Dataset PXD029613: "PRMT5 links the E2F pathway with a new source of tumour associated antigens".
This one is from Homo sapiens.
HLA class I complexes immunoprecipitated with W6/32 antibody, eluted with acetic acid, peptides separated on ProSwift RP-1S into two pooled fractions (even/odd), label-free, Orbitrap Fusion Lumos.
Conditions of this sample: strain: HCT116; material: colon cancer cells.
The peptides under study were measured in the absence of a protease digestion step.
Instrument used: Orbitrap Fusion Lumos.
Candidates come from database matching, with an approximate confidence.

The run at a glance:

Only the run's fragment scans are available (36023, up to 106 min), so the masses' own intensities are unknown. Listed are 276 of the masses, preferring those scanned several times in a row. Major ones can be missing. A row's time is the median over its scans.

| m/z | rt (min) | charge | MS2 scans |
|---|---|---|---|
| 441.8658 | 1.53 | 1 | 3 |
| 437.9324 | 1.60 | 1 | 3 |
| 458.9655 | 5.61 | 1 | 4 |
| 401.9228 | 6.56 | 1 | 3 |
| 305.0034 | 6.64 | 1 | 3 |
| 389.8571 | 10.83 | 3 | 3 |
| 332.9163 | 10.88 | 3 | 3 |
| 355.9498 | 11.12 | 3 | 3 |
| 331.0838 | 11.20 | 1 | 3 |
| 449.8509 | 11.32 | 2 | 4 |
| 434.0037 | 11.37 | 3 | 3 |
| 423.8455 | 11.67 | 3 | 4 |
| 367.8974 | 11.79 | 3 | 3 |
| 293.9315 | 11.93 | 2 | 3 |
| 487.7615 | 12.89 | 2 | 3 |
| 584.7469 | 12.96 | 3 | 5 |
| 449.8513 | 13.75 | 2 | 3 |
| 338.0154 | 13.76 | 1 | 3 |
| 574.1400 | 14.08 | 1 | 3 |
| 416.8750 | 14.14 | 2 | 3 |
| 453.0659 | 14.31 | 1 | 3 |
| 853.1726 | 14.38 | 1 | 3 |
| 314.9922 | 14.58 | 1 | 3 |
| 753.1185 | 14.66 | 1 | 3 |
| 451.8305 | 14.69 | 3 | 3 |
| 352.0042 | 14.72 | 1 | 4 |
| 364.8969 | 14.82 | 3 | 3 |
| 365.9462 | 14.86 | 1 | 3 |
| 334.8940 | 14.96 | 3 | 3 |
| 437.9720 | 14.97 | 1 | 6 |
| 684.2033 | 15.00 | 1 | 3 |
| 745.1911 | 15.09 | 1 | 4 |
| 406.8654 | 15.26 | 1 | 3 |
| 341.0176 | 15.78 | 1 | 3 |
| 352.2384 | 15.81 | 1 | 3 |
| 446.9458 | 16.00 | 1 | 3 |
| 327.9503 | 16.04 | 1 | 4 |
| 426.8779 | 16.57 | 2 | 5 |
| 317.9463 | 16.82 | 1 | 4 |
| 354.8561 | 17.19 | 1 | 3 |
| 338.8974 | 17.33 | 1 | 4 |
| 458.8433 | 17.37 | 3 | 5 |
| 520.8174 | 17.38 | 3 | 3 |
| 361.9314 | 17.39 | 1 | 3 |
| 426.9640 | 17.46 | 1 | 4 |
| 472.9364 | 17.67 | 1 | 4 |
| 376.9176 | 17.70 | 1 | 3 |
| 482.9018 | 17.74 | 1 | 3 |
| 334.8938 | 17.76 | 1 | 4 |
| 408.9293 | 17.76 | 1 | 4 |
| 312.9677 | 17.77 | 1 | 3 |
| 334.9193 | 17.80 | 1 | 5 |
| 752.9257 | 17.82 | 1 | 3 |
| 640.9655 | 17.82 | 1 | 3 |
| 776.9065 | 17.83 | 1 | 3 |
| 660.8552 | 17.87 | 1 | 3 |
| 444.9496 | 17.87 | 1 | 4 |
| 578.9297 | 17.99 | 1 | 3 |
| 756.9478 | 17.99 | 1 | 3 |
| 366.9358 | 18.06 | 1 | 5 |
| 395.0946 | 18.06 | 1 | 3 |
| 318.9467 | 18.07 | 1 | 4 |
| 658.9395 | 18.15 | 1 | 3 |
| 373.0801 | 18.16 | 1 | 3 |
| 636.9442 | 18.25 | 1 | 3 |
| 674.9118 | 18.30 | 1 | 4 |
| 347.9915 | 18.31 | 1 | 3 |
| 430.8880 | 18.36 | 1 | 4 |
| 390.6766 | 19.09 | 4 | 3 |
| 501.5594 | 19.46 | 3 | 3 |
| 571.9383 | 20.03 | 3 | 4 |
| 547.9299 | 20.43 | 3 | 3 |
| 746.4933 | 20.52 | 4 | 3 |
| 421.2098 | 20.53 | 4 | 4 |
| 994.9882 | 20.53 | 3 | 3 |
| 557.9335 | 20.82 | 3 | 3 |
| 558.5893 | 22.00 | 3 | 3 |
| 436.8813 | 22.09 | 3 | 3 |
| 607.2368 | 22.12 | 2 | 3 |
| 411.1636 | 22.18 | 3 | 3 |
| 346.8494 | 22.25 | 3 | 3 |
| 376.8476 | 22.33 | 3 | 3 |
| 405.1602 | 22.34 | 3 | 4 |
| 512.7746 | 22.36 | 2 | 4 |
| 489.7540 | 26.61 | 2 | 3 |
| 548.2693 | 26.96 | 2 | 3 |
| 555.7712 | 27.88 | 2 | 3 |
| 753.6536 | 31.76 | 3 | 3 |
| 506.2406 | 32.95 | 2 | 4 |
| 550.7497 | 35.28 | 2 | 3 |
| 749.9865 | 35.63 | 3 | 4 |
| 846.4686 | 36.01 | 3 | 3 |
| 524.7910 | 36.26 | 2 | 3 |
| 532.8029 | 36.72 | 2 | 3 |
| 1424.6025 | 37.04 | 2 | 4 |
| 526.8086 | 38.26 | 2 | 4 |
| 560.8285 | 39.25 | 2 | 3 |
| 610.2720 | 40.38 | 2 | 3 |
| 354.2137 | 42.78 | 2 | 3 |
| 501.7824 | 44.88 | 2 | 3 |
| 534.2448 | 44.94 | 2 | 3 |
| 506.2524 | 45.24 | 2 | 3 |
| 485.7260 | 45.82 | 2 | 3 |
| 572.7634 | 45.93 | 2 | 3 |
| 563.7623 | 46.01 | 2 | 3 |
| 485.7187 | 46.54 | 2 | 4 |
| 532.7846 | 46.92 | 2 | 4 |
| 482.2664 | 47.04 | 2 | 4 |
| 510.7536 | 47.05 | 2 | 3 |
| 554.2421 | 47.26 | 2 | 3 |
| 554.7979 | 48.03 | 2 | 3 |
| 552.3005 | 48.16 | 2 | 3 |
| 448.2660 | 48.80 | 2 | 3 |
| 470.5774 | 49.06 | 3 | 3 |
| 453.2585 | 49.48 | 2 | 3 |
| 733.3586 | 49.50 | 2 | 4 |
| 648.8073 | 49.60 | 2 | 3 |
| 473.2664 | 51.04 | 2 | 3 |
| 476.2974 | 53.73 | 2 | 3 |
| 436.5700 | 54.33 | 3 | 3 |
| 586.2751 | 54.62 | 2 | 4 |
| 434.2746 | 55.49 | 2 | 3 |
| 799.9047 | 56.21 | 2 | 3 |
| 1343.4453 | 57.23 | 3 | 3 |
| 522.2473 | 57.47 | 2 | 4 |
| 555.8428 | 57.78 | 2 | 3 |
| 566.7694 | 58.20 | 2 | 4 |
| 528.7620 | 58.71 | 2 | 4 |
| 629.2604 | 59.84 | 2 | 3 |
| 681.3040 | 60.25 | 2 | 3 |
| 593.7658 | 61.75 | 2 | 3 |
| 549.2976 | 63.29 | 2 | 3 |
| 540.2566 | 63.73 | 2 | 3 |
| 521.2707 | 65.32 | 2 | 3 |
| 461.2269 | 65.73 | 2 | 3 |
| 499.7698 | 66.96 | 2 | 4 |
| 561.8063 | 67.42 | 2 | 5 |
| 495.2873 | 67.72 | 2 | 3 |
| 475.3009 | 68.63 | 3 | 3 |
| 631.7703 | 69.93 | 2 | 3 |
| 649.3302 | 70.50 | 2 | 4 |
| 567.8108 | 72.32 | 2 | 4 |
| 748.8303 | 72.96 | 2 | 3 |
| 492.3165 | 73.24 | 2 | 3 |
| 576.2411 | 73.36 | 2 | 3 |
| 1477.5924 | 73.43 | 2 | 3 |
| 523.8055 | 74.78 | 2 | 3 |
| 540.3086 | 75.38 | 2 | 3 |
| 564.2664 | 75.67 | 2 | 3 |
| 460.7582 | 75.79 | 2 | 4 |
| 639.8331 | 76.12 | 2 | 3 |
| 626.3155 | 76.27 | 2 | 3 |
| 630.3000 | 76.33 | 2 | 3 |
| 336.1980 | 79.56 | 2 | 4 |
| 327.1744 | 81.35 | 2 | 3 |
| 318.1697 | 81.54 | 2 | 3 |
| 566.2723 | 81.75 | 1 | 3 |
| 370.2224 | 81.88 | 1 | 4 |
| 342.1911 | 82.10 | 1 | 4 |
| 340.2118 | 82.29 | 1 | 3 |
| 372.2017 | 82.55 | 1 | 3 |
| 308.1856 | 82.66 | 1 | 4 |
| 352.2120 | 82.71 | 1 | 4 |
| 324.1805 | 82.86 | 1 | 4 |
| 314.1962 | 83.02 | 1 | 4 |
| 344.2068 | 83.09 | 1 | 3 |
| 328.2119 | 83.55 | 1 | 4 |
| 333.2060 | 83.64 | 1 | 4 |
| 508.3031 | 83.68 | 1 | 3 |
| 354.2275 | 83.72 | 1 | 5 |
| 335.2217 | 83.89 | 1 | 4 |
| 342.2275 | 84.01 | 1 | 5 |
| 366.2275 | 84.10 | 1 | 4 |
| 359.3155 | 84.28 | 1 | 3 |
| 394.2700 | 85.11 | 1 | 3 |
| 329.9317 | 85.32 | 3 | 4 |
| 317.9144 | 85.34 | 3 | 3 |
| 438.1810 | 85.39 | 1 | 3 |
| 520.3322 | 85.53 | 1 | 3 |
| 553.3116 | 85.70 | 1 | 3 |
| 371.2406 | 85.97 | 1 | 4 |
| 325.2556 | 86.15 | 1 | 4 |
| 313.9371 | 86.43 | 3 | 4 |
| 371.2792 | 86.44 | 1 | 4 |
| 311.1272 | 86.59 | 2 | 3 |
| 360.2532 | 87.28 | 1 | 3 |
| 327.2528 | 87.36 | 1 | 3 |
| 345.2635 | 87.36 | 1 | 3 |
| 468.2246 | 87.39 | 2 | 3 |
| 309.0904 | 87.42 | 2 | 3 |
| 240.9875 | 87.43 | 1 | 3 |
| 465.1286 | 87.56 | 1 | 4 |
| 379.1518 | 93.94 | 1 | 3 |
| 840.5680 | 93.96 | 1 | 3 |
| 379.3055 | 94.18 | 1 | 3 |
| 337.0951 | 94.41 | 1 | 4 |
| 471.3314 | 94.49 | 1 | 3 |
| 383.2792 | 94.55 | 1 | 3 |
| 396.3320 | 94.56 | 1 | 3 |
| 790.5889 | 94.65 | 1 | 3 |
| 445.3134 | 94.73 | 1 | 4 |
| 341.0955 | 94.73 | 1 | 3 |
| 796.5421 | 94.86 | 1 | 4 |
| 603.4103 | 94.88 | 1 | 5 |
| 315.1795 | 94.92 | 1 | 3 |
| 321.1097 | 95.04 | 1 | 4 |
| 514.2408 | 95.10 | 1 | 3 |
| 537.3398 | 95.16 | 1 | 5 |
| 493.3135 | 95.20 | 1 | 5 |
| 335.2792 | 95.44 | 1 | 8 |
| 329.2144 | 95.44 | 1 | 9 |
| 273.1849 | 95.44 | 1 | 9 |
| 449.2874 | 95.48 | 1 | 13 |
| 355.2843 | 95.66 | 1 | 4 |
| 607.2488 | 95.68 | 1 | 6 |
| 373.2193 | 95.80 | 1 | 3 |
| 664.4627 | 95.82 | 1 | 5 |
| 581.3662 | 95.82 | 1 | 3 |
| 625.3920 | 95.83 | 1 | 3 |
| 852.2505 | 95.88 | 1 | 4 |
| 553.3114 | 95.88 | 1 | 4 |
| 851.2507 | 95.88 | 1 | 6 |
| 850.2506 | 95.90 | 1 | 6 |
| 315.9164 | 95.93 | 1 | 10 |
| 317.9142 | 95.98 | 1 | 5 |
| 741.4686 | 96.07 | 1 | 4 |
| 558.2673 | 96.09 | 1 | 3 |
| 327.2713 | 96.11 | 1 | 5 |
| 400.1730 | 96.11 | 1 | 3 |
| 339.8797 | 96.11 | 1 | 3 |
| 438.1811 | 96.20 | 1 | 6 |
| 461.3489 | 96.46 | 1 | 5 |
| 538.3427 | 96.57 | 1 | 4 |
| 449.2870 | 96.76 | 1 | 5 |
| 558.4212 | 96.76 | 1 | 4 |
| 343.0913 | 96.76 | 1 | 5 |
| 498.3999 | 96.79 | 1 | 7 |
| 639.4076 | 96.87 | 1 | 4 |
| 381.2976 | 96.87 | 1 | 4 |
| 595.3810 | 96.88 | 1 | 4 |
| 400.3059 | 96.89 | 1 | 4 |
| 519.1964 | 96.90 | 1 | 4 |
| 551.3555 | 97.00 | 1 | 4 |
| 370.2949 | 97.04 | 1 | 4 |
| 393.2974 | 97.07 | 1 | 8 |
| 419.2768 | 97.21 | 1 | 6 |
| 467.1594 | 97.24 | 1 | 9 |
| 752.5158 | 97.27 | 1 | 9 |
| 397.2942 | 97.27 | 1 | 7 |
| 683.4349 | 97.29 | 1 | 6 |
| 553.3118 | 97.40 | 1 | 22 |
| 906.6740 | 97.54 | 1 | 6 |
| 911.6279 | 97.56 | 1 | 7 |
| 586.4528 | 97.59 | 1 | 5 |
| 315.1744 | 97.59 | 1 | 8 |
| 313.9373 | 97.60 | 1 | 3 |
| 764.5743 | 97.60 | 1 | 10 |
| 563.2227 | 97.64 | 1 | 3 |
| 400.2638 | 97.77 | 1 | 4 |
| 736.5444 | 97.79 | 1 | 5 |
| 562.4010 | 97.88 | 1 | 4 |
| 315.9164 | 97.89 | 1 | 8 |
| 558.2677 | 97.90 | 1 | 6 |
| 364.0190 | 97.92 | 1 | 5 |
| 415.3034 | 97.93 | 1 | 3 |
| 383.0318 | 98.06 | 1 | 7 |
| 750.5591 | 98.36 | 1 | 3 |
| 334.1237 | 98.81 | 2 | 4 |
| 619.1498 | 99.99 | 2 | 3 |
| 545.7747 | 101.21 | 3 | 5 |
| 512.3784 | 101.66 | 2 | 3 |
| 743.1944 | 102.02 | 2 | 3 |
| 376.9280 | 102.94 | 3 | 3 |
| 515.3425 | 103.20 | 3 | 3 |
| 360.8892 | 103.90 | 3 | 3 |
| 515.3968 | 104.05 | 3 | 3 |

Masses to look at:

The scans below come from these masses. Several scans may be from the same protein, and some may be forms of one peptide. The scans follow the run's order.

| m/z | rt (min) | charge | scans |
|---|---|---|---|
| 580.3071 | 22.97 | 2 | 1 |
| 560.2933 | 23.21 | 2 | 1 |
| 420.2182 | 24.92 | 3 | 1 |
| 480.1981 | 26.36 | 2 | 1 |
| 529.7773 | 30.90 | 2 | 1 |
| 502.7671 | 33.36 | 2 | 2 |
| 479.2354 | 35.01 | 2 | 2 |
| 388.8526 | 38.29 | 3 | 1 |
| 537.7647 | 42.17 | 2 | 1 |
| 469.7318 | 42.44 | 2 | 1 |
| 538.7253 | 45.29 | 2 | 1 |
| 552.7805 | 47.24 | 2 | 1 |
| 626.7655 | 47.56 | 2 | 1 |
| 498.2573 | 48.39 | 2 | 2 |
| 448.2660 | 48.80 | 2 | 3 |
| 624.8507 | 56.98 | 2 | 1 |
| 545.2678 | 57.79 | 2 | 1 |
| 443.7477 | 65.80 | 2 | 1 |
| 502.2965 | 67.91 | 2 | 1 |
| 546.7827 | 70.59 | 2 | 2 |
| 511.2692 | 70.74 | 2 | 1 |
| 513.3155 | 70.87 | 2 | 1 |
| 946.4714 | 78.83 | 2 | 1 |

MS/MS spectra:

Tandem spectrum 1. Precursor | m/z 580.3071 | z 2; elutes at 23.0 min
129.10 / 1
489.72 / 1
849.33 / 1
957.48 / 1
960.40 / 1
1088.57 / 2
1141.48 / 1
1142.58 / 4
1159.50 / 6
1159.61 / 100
Ions assigned:
b7 957.48
parent 1159.61
Sequence: REKEREEIA (confidence 60%); or AQVRNSATEAL (confidence 5%)
Another sequence also explains some of the peaks.

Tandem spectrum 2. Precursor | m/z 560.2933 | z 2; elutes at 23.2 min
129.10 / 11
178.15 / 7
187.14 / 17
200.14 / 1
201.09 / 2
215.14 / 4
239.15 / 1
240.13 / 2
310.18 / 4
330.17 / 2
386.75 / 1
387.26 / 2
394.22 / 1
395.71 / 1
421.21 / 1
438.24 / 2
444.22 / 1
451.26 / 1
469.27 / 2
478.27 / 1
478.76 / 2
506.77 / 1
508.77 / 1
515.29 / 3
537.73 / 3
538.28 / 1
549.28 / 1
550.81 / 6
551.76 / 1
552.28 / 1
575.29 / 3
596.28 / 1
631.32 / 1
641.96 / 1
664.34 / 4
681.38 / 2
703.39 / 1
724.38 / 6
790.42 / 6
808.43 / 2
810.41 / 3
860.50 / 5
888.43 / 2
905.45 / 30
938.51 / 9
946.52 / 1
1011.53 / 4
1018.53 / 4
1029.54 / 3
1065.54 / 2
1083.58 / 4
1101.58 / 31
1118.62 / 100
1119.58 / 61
Ions assigned:
y2 310.18
y3 438.24
y4 575.29
y5 703.39
y6 790.42
y6 2+ 395.71
y7 905.45
y8 1018.53
b2 215.14
b3 330.17
b7 810.41
b8 938.51
y3-NH3 421.21
y7-NH3 888.43
y7-H2O 2+ 444.22
b6-H2O 664.34
a2 187.14
parent 1119.58
internal KHQ 394.22
Sequence: TLDSKHQKY (confidence 99%)

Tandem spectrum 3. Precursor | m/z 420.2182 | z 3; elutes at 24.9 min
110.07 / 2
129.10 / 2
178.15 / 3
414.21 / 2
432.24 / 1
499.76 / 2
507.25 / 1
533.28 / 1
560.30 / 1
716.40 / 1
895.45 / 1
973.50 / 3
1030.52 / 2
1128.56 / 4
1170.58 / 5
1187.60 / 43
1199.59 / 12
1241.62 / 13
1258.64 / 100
Ions assigned:
y3 432.24
y4 560.30
y5 716.40
y7 973.50
b3 414.21
b7 2+ 507.25
parent 1258.64
Sequence: REQERQWRA (confidence 90%)

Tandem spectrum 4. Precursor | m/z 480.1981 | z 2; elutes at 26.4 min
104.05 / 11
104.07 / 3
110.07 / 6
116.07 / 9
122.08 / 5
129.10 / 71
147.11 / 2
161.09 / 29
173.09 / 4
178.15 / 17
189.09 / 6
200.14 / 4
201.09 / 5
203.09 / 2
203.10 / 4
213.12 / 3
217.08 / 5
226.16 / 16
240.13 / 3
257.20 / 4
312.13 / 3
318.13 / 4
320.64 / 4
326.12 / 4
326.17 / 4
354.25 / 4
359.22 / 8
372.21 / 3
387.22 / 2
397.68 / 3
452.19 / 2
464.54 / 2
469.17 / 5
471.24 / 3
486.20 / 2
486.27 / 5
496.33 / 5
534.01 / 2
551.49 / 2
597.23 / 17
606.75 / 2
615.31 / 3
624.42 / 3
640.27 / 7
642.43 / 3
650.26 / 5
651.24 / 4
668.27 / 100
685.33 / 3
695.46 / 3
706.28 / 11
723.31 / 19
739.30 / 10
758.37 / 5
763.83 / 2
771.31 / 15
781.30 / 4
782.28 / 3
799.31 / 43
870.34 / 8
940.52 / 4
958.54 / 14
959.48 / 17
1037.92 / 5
Ions assigned:
y2 161.09
b2 217.08
b4 469.17
b5 597.23
b6 668.27
b7 799.31
b8 870.34
b6-H2O 650.26
b6-NH3 651.24
b6-NH3 2+ 326.12
b7-H2O 781.30
b7-NH3 782.28
a2 189.09
a6 640.27
a7 771.31
internal AM 203.09
internal HDQA 452.19
imm(M) 104.05
imm(H) 110.07
Sequence: SEHDQAMAA (confidence 99%)

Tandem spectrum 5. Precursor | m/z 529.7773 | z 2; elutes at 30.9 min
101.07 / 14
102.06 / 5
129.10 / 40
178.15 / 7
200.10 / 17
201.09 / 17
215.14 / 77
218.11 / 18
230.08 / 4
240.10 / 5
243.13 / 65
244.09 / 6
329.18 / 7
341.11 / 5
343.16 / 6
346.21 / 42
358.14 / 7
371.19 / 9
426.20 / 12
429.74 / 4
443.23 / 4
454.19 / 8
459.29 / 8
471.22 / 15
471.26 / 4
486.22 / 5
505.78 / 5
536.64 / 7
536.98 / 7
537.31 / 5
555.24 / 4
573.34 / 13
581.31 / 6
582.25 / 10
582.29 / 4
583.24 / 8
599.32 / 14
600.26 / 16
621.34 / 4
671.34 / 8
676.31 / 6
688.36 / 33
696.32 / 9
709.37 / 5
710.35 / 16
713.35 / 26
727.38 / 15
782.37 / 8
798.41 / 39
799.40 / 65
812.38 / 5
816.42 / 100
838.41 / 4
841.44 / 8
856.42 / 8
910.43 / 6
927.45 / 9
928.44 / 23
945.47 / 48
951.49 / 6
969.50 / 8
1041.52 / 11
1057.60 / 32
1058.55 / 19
Ions assigned:
y2 218.11
y3 346.21
y4 459.29
y5 573.34
y6 688.36
y7 816.42
y8 945.47
b2 243.13
b3 371.19
b4 486.22
b5 600.26
b6 713.35
b7 841.44
b8 969.50
y2-H2O 200.10
y2-NH3 201.09
y3-NH3 329.18
y6-NH3 671.34
y7-H2O 798.41
y7-NH3 799.40
y8-H2O 927.45
y8-NH3 928.44
b5-H2O 582.25
b5-NH3 583.24
b6-NH3 696.32
b8-H2O 951.49
a2 215.14
parent 1058.55
internal DN 230.08
internal QD 244.09
internal DNI 343.16
internal QDN 358.14
internal QDNI 471.22
internal DNIK 471.26
imm(Q) 101.07
imm(E) 102.06
Sequence: LEQDNIKQA (confidence 99%)

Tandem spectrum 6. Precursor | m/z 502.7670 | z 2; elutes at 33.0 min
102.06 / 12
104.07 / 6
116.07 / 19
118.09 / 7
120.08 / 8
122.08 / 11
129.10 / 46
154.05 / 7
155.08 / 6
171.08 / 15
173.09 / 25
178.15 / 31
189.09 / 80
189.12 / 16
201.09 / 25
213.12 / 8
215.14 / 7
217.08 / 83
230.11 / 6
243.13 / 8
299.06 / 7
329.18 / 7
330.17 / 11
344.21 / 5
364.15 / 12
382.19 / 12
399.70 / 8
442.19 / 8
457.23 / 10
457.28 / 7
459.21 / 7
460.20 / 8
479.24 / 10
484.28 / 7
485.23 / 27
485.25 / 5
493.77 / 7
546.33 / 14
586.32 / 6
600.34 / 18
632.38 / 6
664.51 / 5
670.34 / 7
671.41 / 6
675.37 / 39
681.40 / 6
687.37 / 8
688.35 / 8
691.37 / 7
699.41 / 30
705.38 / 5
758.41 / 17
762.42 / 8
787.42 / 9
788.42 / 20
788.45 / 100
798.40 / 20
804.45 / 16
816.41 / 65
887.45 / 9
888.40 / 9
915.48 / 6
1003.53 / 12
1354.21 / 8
Ions assigned:
y2 189.12
y5 546.33
y6 675.37
y7 788.45
b2 217.08
b3 330.17
b4 459.21
b6 688.35
b7 816.41
b8 915.48
y6-H2O 2+ 329.18
b6-H2O 670.34
b7-H2O 798.40
b7-H2O 2+ 399.70
a2 189.09
a7 788.42
parent-H2O 2+ 493.77
internal EL-CO 215.14
internal TQ 230.11
internal EL 243.13
internal KTQV 457.28
imm(E) 102.06
Sequence: SELEKTQVA (confidence 99%)

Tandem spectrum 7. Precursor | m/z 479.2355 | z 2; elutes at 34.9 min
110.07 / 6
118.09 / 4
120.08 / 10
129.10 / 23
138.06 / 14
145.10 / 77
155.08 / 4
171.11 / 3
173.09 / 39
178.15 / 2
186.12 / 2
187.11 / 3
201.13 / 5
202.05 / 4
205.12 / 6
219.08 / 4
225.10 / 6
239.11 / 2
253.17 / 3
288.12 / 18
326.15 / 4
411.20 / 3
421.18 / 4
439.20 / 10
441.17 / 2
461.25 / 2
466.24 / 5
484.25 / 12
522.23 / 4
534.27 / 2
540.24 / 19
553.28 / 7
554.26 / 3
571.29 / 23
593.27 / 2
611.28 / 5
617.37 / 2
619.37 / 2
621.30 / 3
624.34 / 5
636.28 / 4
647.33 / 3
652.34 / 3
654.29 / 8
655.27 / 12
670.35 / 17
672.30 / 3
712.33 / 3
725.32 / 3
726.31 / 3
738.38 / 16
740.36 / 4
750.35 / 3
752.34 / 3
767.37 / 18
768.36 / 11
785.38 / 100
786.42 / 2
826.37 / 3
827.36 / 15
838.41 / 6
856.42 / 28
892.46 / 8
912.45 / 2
Ions assigned:
y4 484.25
y5 571.29
y6 670.35
y7 785.38
y8 856.42
b2 173.09
b3 288.12
b6 611.28
b7 712.33
b8 826.37
y4-H2O 466.24
y5-H2O 553.28
y5-NH3 554.26
y6-H2O 652.34
y7-H2O 767.37
y7-NH3 768.36
y8-H2O 838.41
b2-H2O 155.08
b6-H2O 593.27
a2 145.10
internal VS 187.11
internal SH 225.10
internal HT 239.11
internal SHT 326.15
internal DVSH 439.20
imm(H) 110.07
Sequence: TADVSHTNL (confidence 99%)

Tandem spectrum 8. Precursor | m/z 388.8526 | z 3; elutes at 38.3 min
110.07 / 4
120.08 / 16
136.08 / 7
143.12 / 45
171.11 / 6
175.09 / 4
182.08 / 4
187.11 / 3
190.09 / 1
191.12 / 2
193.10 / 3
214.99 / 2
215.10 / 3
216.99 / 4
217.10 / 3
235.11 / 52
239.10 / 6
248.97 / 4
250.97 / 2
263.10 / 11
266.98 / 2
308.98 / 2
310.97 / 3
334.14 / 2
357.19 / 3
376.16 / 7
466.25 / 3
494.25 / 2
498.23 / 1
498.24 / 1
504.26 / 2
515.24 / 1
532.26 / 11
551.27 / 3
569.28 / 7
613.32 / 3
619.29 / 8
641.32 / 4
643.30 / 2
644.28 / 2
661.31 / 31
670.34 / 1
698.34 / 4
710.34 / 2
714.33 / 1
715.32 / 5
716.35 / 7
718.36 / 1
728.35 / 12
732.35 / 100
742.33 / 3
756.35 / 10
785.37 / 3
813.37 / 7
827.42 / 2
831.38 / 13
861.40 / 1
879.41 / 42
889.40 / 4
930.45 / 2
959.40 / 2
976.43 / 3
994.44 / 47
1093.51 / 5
Ions assigned:
y1 182.08
y2 239.10
y3 376.16
y4 532.26
y5 661.31
y6 732.35
y7 879.41
y8 994.44
y9 1093.51
b2 171.11
y4-NH3 515.24
y5-H2O 643.30
y5-NH3 644.28
y6-H2O 714.33
y6-NH3 715.32
y7-H2O 861.40
y8-H2O 976.43
a2 143.12
internal VD-CO 187.11
internal VD 215.10
internal DF-CO 235.11
internal DF 263.10
internal DFA 334.14
internal AER 357.19
internal AERH 494.25
internal FAER 504.26
imm(H) 110.07
imm(F) 120.08
imm(Y) 136.08
Sequence: AVDFAERHGY (confidence 99%)

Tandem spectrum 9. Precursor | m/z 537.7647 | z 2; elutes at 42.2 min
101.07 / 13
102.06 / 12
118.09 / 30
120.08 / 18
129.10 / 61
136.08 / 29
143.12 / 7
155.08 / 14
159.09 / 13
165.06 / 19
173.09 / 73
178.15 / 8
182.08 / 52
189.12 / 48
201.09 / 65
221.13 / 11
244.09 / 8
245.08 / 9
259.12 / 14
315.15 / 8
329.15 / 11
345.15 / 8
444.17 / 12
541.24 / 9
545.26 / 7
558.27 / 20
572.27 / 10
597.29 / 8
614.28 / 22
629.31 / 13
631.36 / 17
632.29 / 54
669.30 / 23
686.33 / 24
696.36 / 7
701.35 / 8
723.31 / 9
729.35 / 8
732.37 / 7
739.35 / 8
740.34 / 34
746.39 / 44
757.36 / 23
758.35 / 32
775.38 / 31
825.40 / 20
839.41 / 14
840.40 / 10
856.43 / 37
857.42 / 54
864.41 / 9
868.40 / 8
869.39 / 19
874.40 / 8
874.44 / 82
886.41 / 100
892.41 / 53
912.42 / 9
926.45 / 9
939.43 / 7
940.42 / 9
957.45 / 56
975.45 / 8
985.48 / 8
Ions assigned:
y1 118.09
y2 189.12
y5 631.36
y6 746.39
y7 874.44
b2 201.09
b3 329.15
b4 444.17
b5 572.27
b6 758.35
b7 886.41
b8 957.45
y7-H2O 856.43
y7-NH3 857.42
y8-H2O 985.48
b6-H2O 740.34
b7-H2O 868.40
b7-NH3 869.39
b8-H2O 939.43
b8-NH3 940.42
a2 173.09
internal QD 244.09
internal WQ 315.15
internal QDKW 558.27
imm(Q) 101.07
imm(E) 102.06
imm(W) 159.09
Sequence: AEQDKWQAV (confidence 99%)

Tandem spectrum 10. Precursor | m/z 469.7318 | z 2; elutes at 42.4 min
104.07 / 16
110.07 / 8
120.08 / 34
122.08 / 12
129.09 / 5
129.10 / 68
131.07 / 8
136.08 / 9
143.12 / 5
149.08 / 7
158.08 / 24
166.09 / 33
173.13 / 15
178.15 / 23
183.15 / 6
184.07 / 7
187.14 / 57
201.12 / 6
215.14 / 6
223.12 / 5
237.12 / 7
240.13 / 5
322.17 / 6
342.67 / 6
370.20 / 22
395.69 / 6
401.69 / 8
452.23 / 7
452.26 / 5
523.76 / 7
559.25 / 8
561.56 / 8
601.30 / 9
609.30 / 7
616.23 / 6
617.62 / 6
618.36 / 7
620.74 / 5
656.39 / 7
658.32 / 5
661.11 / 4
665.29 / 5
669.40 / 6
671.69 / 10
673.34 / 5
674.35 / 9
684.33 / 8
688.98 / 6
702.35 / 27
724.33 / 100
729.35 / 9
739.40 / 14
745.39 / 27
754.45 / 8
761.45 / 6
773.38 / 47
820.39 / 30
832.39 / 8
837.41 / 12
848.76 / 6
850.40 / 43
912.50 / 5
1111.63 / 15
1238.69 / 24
Ions assigned:
y1 166.09
y2 237.12
y5 609.30
y6 724.33
y7 837.41
b2 215.14
b5 601.30
b6 702.35
b7 773.38
y7-NH3 820.39
b6-H2O 684.33
b6-H2O 2+ 342.67
a2 187.14
a6 674.35
a7 745.39
imm(F) 120.08
Sequence: TIDRDTAF (confidence 99%)

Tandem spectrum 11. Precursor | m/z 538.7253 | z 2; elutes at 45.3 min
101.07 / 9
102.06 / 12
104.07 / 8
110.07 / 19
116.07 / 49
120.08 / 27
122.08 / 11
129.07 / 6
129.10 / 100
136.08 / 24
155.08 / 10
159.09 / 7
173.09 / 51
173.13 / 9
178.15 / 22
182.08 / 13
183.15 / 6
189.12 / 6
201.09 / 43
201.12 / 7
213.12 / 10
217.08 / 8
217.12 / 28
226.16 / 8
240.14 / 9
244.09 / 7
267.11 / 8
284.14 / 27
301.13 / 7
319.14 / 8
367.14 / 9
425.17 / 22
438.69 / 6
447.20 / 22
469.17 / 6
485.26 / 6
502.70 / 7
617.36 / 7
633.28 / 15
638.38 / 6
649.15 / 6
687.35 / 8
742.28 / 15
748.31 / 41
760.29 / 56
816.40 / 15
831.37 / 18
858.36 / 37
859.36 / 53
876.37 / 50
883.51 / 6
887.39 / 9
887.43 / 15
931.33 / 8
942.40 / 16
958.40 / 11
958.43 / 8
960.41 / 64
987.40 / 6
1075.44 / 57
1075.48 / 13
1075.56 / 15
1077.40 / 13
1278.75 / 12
Ions assigned:
y3 284.14
y4 447.20
y5 633.28
y6 748.31
y7 876.37
y7 2+ 438.69
b2 201.09
b8 987.40
y2-H2O 129.07
y7-H2O 858.36
a2 173.09
imm(Q) 101.07
imm(E) 102.06
imm(H) 110.07
imm(Y) 136.08
imm(W) 159.09
Sequence: AEQDWYHGA (confidence 99%)

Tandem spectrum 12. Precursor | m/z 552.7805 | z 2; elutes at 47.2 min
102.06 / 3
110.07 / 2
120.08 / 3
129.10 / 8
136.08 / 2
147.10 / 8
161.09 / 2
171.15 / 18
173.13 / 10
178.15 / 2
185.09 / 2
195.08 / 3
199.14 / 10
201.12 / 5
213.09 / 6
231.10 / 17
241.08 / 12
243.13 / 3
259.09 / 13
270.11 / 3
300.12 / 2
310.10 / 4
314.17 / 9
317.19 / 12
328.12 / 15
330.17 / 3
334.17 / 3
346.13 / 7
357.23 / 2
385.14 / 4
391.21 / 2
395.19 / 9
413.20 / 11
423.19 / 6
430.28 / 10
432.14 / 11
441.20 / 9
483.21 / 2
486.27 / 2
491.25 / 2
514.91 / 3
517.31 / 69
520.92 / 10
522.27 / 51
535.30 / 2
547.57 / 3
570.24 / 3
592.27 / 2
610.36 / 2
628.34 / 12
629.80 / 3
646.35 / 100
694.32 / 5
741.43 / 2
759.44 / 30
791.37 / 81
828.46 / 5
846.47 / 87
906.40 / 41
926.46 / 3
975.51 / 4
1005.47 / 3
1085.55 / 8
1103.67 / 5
Ions assigned:
y2 161.09
y3 317.19
y4 430.28
y5 517.31
y6 646.35
y7 759.44
y8 846.47
y9 975.51
b2 259.09
b3 346.13
y6-H2O 628.34
y7-H2O 741.43
y8-H2O 828.46
b2-H2O 241.08
b3-H2O 328.12
b4-H2O 441.20
b5-H2O 570.24
b8-H2O 926.46
a1 102.06
a2 231.10
internal SL-CO 173.13
internal SL 201.12
internal LE 243.13
internal ESL 330.17
internal SIR 357.23
internal ESIR 486.27
Sequence: EESLESIRAA (confidence 99%)

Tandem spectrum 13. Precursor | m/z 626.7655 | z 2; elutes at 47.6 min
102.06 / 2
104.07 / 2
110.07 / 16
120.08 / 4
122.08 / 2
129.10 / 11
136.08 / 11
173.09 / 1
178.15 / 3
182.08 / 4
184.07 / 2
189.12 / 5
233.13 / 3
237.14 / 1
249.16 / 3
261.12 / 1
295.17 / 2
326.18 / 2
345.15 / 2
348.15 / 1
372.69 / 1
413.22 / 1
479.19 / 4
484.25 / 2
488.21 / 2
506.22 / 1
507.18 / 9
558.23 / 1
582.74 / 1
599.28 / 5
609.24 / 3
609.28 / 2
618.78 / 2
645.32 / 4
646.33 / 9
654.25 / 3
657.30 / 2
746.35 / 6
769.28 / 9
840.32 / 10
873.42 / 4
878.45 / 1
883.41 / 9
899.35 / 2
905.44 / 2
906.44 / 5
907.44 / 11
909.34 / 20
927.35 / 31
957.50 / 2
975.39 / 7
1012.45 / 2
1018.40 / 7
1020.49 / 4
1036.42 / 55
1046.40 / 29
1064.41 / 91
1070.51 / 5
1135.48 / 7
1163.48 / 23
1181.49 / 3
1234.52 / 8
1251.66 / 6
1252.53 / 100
Ions assigned:
y2 189.12
y3 326.18
y4 413.22
y5 484.25
y6 599.28
y7 746.35
y8 883.41
y9 1012.45
b4 507.18
b5 654.25
b6 769.28
b7 840.32
b8 927.35
b9 1064.41
b10 1163.48
b8-H2O 909.34
b9-H2O 1046.40
a4 479.19
a8 899.35
a9 1036.42
a10 1135.48
parent 1252.53
internal HV 237.14
imm(E) 102.06
imm(H) 110.07
imm(F) 120.08
Sequence: (pyro)-QEEHFDASHVA (confidence 99%)

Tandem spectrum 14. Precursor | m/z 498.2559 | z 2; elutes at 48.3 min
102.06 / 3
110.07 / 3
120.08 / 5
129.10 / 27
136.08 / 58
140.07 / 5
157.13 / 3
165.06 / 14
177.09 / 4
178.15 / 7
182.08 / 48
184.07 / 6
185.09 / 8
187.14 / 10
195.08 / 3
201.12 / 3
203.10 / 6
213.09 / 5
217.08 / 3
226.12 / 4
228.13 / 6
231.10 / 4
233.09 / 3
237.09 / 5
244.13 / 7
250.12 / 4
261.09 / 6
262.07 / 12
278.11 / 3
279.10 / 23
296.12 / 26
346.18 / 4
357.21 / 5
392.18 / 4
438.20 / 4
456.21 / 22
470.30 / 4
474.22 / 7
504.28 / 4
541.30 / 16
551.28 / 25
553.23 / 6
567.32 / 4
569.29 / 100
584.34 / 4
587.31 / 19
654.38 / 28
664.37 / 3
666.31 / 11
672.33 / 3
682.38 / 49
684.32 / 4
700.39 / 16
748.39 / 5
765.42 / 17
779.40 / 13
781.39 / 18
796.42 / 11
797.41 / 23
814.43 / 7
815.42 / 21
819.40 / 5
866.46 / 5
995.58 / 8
Ions assigned:
y1 182.08
y2 296.12
y6 765.42
y7 866.46
b2 231.10
b4 474.22
b5 587.31
b6 700.39
b7 814.43
y2-H2O 278.11
y2-NH3 279.10
y3-NH3 392.18
y4-H2O 504.28
y6-NH3 748.39
b2-H2O 213.09
b4-H2O 456.21
b5-H2O 569.29
b6-H2O 682.38
b7-H2O 796.42
b7-NH3 797.41
a1 102.06
a2 203.10
internal TD 217.08
internal IN 228.13
internal DK 244.13
internal DKI 357.21
internal DKII 470.30
imm(Y) 136.08
Sequence: ETDKIINY (confidence 99%)

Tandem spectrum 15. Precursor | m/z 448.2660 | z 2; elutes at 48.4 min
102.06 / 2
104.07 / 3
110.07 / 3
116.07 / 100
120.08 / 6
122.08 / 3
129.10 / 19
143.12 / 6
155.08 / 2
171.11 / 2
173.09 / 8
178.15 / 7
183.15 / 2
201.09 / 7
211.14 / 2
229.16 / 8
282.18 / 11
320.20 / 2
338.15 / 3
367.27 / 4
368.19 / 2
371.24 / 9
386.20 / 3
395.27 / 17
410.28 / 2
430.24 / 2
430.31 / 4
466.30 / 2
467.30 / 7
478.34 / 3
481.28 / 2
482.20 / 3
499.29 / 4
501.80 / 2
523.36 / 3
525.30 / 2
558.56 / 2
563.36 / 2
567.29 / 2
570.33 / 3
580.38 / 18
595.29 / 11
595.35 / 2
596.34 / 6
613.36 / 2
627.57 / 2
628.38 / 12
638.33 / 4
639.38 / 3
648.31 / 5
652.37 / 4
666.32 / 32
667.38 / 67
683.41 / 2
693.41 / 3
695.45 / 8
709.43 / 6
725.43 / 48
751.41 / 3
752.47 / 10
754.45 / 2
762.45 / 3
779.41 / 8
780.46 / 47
Ions assigned:
y1 116.07
y2 229.16
y7 695.45
b2 201.09
b4 386.20
b6 596.34
b7 667.38
b8 780.46
y2-H2O 211.14
y3-H2O 282.18
y4-H2O 395.27
b4-H2O 368.19
b8-H2O 762.45
a2 173.09
a7 639.38
a8 752.47
internal KPLA 410.28
imm(E) 102.06
Sequence: AEGKPLALP (confidence 85%)

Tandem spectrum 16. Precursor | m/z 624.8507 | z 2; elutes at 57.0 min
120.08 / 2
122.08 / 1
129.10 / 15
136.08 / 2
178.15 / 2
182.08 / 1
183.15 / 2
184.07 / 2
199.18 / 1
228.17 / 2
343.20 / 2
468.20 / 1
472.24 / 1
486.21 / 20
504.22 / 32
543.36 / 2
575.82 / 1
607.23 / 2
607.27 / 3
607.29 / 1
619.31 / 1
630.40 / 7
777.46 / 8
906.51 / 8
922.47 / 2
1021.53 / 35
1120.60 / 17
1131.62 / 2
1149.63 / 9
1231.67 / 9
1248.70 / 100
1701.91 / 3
Ions assigned:
y5 543.36
y6 630.40
y7 777.46
y8 906.51
y9 1021.53
y10 1120.60
b2 228.17
b3 343.20
b4 472.24
b5 619.31
b10 1131.62
parent 1248.70
imm(F) 120.08
Sequence: KVDEFSGVLRV (confidence 99%)

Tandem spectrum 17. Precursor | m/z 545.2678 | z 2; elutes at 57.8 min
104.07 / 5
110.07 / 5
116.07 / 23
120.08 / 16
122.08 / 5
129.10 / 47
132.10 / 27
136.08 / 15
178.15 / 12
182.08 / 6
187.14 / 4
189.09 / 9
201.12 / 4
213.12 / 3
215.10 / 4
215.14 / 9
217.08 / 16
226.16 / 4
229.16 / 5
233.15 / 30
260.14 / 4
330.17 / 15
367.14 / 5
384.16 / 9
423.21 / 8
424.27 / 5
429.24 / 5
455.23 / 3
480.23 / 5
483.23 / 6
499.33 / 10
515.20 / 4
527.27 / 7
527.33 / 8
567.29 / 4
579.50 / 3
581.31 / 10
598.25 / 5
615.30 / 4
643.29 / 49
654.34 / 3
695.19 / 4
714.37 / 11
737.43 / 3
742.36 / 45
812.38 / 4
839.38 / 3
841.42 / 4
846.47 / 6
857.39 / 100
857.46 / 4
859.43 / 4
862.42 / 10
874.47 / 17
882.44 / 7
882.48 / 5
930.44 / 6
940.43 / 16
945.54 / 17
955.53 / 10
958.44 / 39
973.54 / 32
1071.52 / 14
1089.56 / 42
Ions assigned:
y1 132.10
y2 233.15
b2 260.14
b3 423.21
b4 480.23
b5 643.29
b6 742.36
b7 857.39
b8 958.44
y2-H2O 215.14
y3-H2O 330.17
y4-H2O 429.24
y7-H2O 812.38
b7-H2O 839.38
b8-H2O 940.43
a5 615.30
a6 714.37
a8 930.44
internal DT-CO 189.09
internal VD 215.10
internal DT 217.08
internal YGY 384.16
internal YGYV 483.23
internal MYGY 515.20
imm(Y) 136.08
Sequence: KMYGYVDTL (confidence 99%)

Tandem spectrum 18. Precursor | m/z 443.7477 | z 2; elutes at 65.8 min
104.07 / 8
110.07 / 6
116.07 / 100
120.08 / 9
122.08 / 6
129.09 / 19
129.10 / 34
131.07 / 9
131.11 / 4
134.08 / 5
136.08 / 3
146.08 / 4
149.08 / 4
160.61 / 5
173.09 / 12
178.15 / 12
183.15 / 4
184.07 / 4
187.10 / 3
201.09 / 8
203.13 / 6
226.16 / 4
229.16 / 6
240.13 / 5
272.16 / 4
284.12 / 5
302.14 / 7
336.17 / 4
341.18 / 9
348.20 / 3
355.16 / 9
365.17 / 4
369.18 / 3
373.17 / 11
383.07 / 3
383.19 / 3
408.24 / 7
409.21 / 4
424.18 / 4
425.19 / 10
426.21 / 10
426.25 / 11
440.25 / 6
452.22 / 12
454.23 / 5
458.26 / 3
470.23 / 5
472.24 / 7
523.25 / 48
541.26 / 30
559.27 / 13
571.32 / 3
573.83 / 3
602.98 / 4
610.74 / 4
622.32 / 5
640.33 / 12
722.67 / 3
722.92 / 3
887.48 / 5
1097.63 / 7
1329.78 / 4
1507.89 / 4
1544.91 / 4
Ions assigned:
y1 116.07
y2 229.16
b2 201.09
b3 302.14
b4 373.17
b5 472.24
b6 559.27
b3-H2O 284.12
b4-H2O 355.16
b5-H2O 454.23
b6-H2O 541.26
b7-H2O 640.33
a2 173.09
internal TAV 272.16
Sequence: AETAVSVIP (confidence 98%)

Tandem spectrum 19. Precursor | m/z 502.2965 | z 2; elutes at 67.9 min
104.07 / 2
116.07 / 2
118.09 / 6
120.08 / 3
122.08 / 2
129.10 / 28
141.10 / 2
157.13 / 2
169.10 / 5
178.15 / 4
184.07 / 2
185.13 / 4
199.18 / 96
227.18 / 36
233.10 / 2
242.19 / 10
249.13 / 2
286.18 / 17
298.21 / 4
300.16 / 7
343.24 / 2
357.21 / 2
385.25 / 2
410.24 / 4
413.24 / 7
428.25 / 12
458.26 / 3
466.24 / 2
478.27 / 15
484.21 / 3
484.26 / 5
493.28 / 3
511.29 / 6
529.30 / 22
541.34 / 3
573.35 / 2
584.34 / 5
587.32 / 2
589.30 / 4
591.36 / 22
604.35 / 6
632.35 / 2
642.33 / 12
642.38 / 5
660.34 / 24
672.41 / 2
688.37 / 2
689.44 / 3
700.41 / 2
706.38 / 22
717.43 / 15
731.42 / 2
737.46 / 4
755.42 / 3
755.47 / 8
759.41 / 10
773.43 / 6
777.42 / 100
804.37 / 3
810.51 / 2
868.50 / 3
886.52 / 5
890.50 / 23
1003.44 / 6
Ions assigned:
y1 118.09
y2 249.13
y4 478.27
y5 591.36
y6 706.38
y7 777.42
y8 890.50
b2 227.18
b3 298.21
b4 413.24
b7 755.47
b8 886.52
y5-H2O 573.35
y6-H2O 688.37
y7-H2O 759.41
b7-H2O 737.46
b8-H2O 868.50
a2 199.18
a4 385.25
internal LA-CO 157.13
internal LA 185.13
internal TM 233.10
internal LK 242.19
internal LAD 300.16
internal LKT 343.24
internal DLK 357.21
internal ADLK 428.25
internal DLKT 458.26
Sequence: LLADLKTMV (confidence 99%)

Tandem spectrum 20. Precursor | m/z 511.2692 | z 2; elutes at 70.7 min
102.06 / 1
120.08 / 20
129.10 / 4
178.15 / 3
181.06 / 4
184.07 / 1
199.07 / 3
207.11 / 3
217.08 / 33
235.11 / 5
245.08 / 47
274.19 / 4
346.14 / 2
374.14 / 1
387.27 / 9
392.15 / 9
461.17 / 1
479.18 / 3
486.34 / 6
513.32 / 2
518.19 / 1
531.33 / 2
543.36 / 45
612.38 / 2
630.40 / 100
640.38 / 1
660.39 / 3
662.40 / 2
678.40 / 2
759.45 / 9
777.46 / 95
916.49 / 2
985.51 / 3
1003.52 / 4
Relative to scan 16, the neutral mass is about 227.16 Da lighter. The peaks in common include that scan's y5, y6 and y7. Moved by the same mass: scan 16's b4 to 245.08 (b2 here), b5 to 392.15 (b3 here).
Ions assigned:
y2 274.19
y3 387.27
y4 486.34
y5 543.36
y6 630.40
y7 777.46
b2 245.08
b3 392.15
b4 479.18
y6-H2O 612.38
y7-H2O 759.45
b3-H2O 374.14
b4-H2O 461.17
b5-H2O 518.19
a2 217.08
internal FS-CO 207.11
internal FS 235.11
imm(E) 102.06
imm(F) 120.08
Sequence: DEFSGVLRV (confidence 99%)

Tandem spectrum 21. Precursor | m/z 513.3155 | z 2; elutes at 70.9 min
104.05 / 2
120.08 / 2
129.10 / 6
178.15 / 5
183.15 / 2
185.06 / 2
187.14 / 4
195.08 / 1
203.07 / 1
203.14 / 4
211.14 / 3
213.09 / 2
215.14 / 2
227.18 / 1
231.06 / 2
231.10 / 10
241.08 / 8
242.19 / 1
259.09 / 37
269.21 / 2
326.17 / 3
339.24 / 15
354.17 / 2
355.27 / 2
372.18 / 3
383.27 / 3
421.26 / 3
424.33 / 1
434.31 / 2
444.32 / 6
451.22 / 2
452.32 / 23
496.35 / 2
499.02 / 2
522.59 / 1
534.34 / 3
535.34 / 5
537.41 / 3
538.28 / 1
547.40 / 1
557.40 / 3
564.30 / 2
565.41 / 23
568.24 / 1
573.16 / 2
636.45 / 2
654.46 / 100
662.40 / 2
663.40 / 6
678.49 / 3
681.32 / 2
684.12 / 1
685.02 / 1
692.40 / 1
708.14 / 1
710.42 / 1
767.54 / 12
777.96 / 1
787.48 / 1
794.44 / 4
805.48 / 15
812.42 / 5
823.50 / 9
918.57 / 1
Ions assigned:
y2 203.14
y4 444.32
y5 557.40
y6 654.46
y7 767.54
b2 259.09
b3 372.18
b6 710.42
b7 823.50
b2-H2O 241.08
b3-H2O 354.17
b4-H2O 451.22
b5-H2O 564.30
b6-H2O 692.40
b7-H2O 805.48
b8-H2O 918.57
a2 231.10
internal IP-CO 183.15
internal IP 211.14
internal IL 227.18
internal LK 242.19
internal PLK 339.24
internal LKI 355.27
internal IPLK 452.32
internal PLKIL 565.41
Sequence: EEIPLKILA (confidence 99%)

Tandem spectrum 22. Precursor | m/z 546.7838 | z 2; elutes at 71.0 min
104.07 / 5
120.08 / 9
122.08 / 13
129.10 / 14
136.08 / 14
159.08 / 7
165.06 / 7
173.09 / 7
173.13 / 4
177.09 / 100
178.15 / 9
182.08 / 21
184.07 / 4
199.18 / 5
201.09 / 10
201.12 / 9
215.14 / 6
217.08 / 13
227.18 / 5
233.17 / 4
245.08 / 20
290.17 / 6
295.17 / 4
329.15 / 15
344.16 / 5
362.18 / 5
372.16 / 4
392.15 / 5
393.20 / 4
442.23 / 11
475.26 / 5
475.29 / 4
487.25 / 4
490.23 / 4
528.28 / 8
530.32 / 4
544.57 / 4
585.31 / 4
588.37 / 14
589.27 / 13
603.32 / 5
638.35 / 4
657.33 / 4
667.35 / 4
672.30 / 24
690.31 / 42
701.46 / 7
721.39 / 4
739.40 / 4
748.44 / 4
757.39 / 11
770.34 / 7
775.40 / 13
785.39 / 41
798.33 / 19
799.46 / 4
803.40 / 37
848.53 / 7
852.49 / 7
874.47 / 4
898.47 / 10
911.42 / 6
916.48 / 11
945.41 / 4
Ions assigned:
y2 177.09
y3 290.17
b2 201.09
b3 329.15
b4 442.23
b5 589.27
b6 690.31
b7 803.40
b8 916.48
y2-H2O 159.08
y8-H2O 874.47
b6-H2O 672.30
b7-CH4SO 739.40
b7-H2O 785.39
b8-CH4SO 852.49
b8-H2O 898.47
a2 173.09
a7 775.40
internal IS-CO 173.13
internal LI-CO 199.18
internal IS 201.12
internal TL 215.14
internal LI 227.18
internal LM(ox)T-H2O 344.16
internal LM(ox)T 362.18
internal LM(ox)TL 475.26
internal QLM(ox)T 490.23
Sequence: AEQLM(ox)TLISA (confidence 99%)

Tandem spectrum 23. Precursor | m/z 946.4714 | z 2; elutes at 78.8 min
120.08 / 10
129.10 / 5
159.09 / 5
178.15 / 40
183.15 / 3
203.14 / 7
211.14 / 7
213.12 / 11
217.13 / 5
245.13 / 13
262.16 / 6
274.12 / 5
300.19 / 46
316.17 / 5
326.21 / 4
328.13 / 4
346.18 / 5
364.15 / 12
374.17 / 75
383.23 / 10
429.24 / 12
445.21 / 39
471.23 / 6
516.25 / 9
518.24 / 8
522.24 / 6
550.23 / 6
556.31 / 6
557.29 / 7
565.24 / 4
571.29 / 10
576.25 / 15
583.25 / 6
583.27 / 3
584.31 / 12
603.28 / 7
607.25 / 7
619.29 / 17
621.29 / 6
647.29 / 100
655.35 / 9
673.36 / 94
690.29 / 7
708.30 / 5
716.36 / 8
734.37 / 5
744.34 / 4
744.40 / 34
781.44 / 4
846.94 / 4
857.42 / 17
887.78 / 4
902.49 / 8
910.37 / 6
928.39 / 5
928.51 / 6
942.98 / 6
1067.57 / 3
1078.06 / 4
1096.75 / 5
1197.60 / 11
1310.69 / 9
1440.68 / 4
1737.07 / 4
Ions assigned: no assignments
Sequence: no reliable match

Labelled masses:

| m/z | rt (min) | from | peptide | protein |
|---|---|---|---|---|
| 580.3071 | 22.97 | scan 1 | REKEREEIA (uncertain) | NCOA5, if the peptide is right |
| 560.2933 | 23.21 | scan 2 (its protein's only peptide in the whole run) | TLDSKHQKY | CEP350 (rests on one peptide) |
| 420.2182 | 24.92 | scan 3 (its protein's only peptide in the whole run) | REQERQWRA | MYO19 (rests on one peptide) |
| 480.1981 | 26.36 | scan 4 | SEHDQAMAA | CDC16 |
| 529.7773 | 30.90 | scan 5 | LEQDNIKQA | GTF3C3 |
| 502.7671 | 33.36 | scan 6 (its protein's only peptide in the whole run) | SELEKTQVA | CNTRL (rests on one peptide) |
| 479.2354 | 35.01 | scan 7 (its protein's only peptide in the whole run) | TADVSHTNL | AVL9 (rests on one peptide) |
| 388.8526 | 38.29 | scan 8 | AVDFAERHGY | RPL8 |
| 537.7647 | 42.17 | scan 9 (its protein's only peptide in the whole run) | AEQDKWQAV | NIBAN2 (rests on one peptide) |
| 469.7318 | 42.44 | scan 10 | TIDRDTAF | HEATR1 |
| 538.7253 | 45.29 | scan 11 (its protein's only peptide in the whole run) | AEQDWYHGA | FER (rests on one peptide) |
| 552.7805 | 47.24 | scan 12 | EESLESIRAA | CLSPN |
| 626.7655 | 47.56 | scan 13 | (pyro)-QEEHFDASHVA | APEH |
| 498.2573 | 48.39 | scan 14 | ETDKIINY | NCOA5 |
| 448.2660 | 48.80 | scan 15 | AEGKPLALP | - |
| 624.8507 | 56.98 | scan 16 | KVDEFSGVLRV | SACS |
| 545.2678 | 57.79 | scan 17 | KMYGYVDTL | GTF3C3 |
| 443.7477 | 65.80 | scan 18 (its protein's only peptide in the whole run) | AETAVSVIP | DLGAP5 (rests on one peptide) |
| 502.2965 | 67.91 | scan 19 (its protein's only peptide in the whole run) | LLADLKTMV | PDE4A (or a close relative) (rests on one peptide) |
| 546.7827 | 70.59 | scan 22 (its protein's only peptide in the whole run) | AEQLM(ox)TLISA | OGA (rests on one peptide) |
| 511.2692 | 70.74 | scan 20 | DEFSGVLRV | SACS |
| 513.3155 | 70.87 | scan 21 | EEIPLKILA | IGF2BP2 (or a close relative) |
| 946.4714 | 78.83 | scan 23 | not assigned | - |

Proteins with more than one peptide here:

- Scans 5 and 17: 2 peptides of General transcription factor 3C polypeptide 3 (GTF3C3, Q9Y5Q9). These scans cover residues 228-236 and 548-556 of its 886 residues.
- Scans 16 and 20: 2 peptides of Sacsin (SACS, Q9NZJ4). These scans cover residues 2084-2094 of its 4579 residues.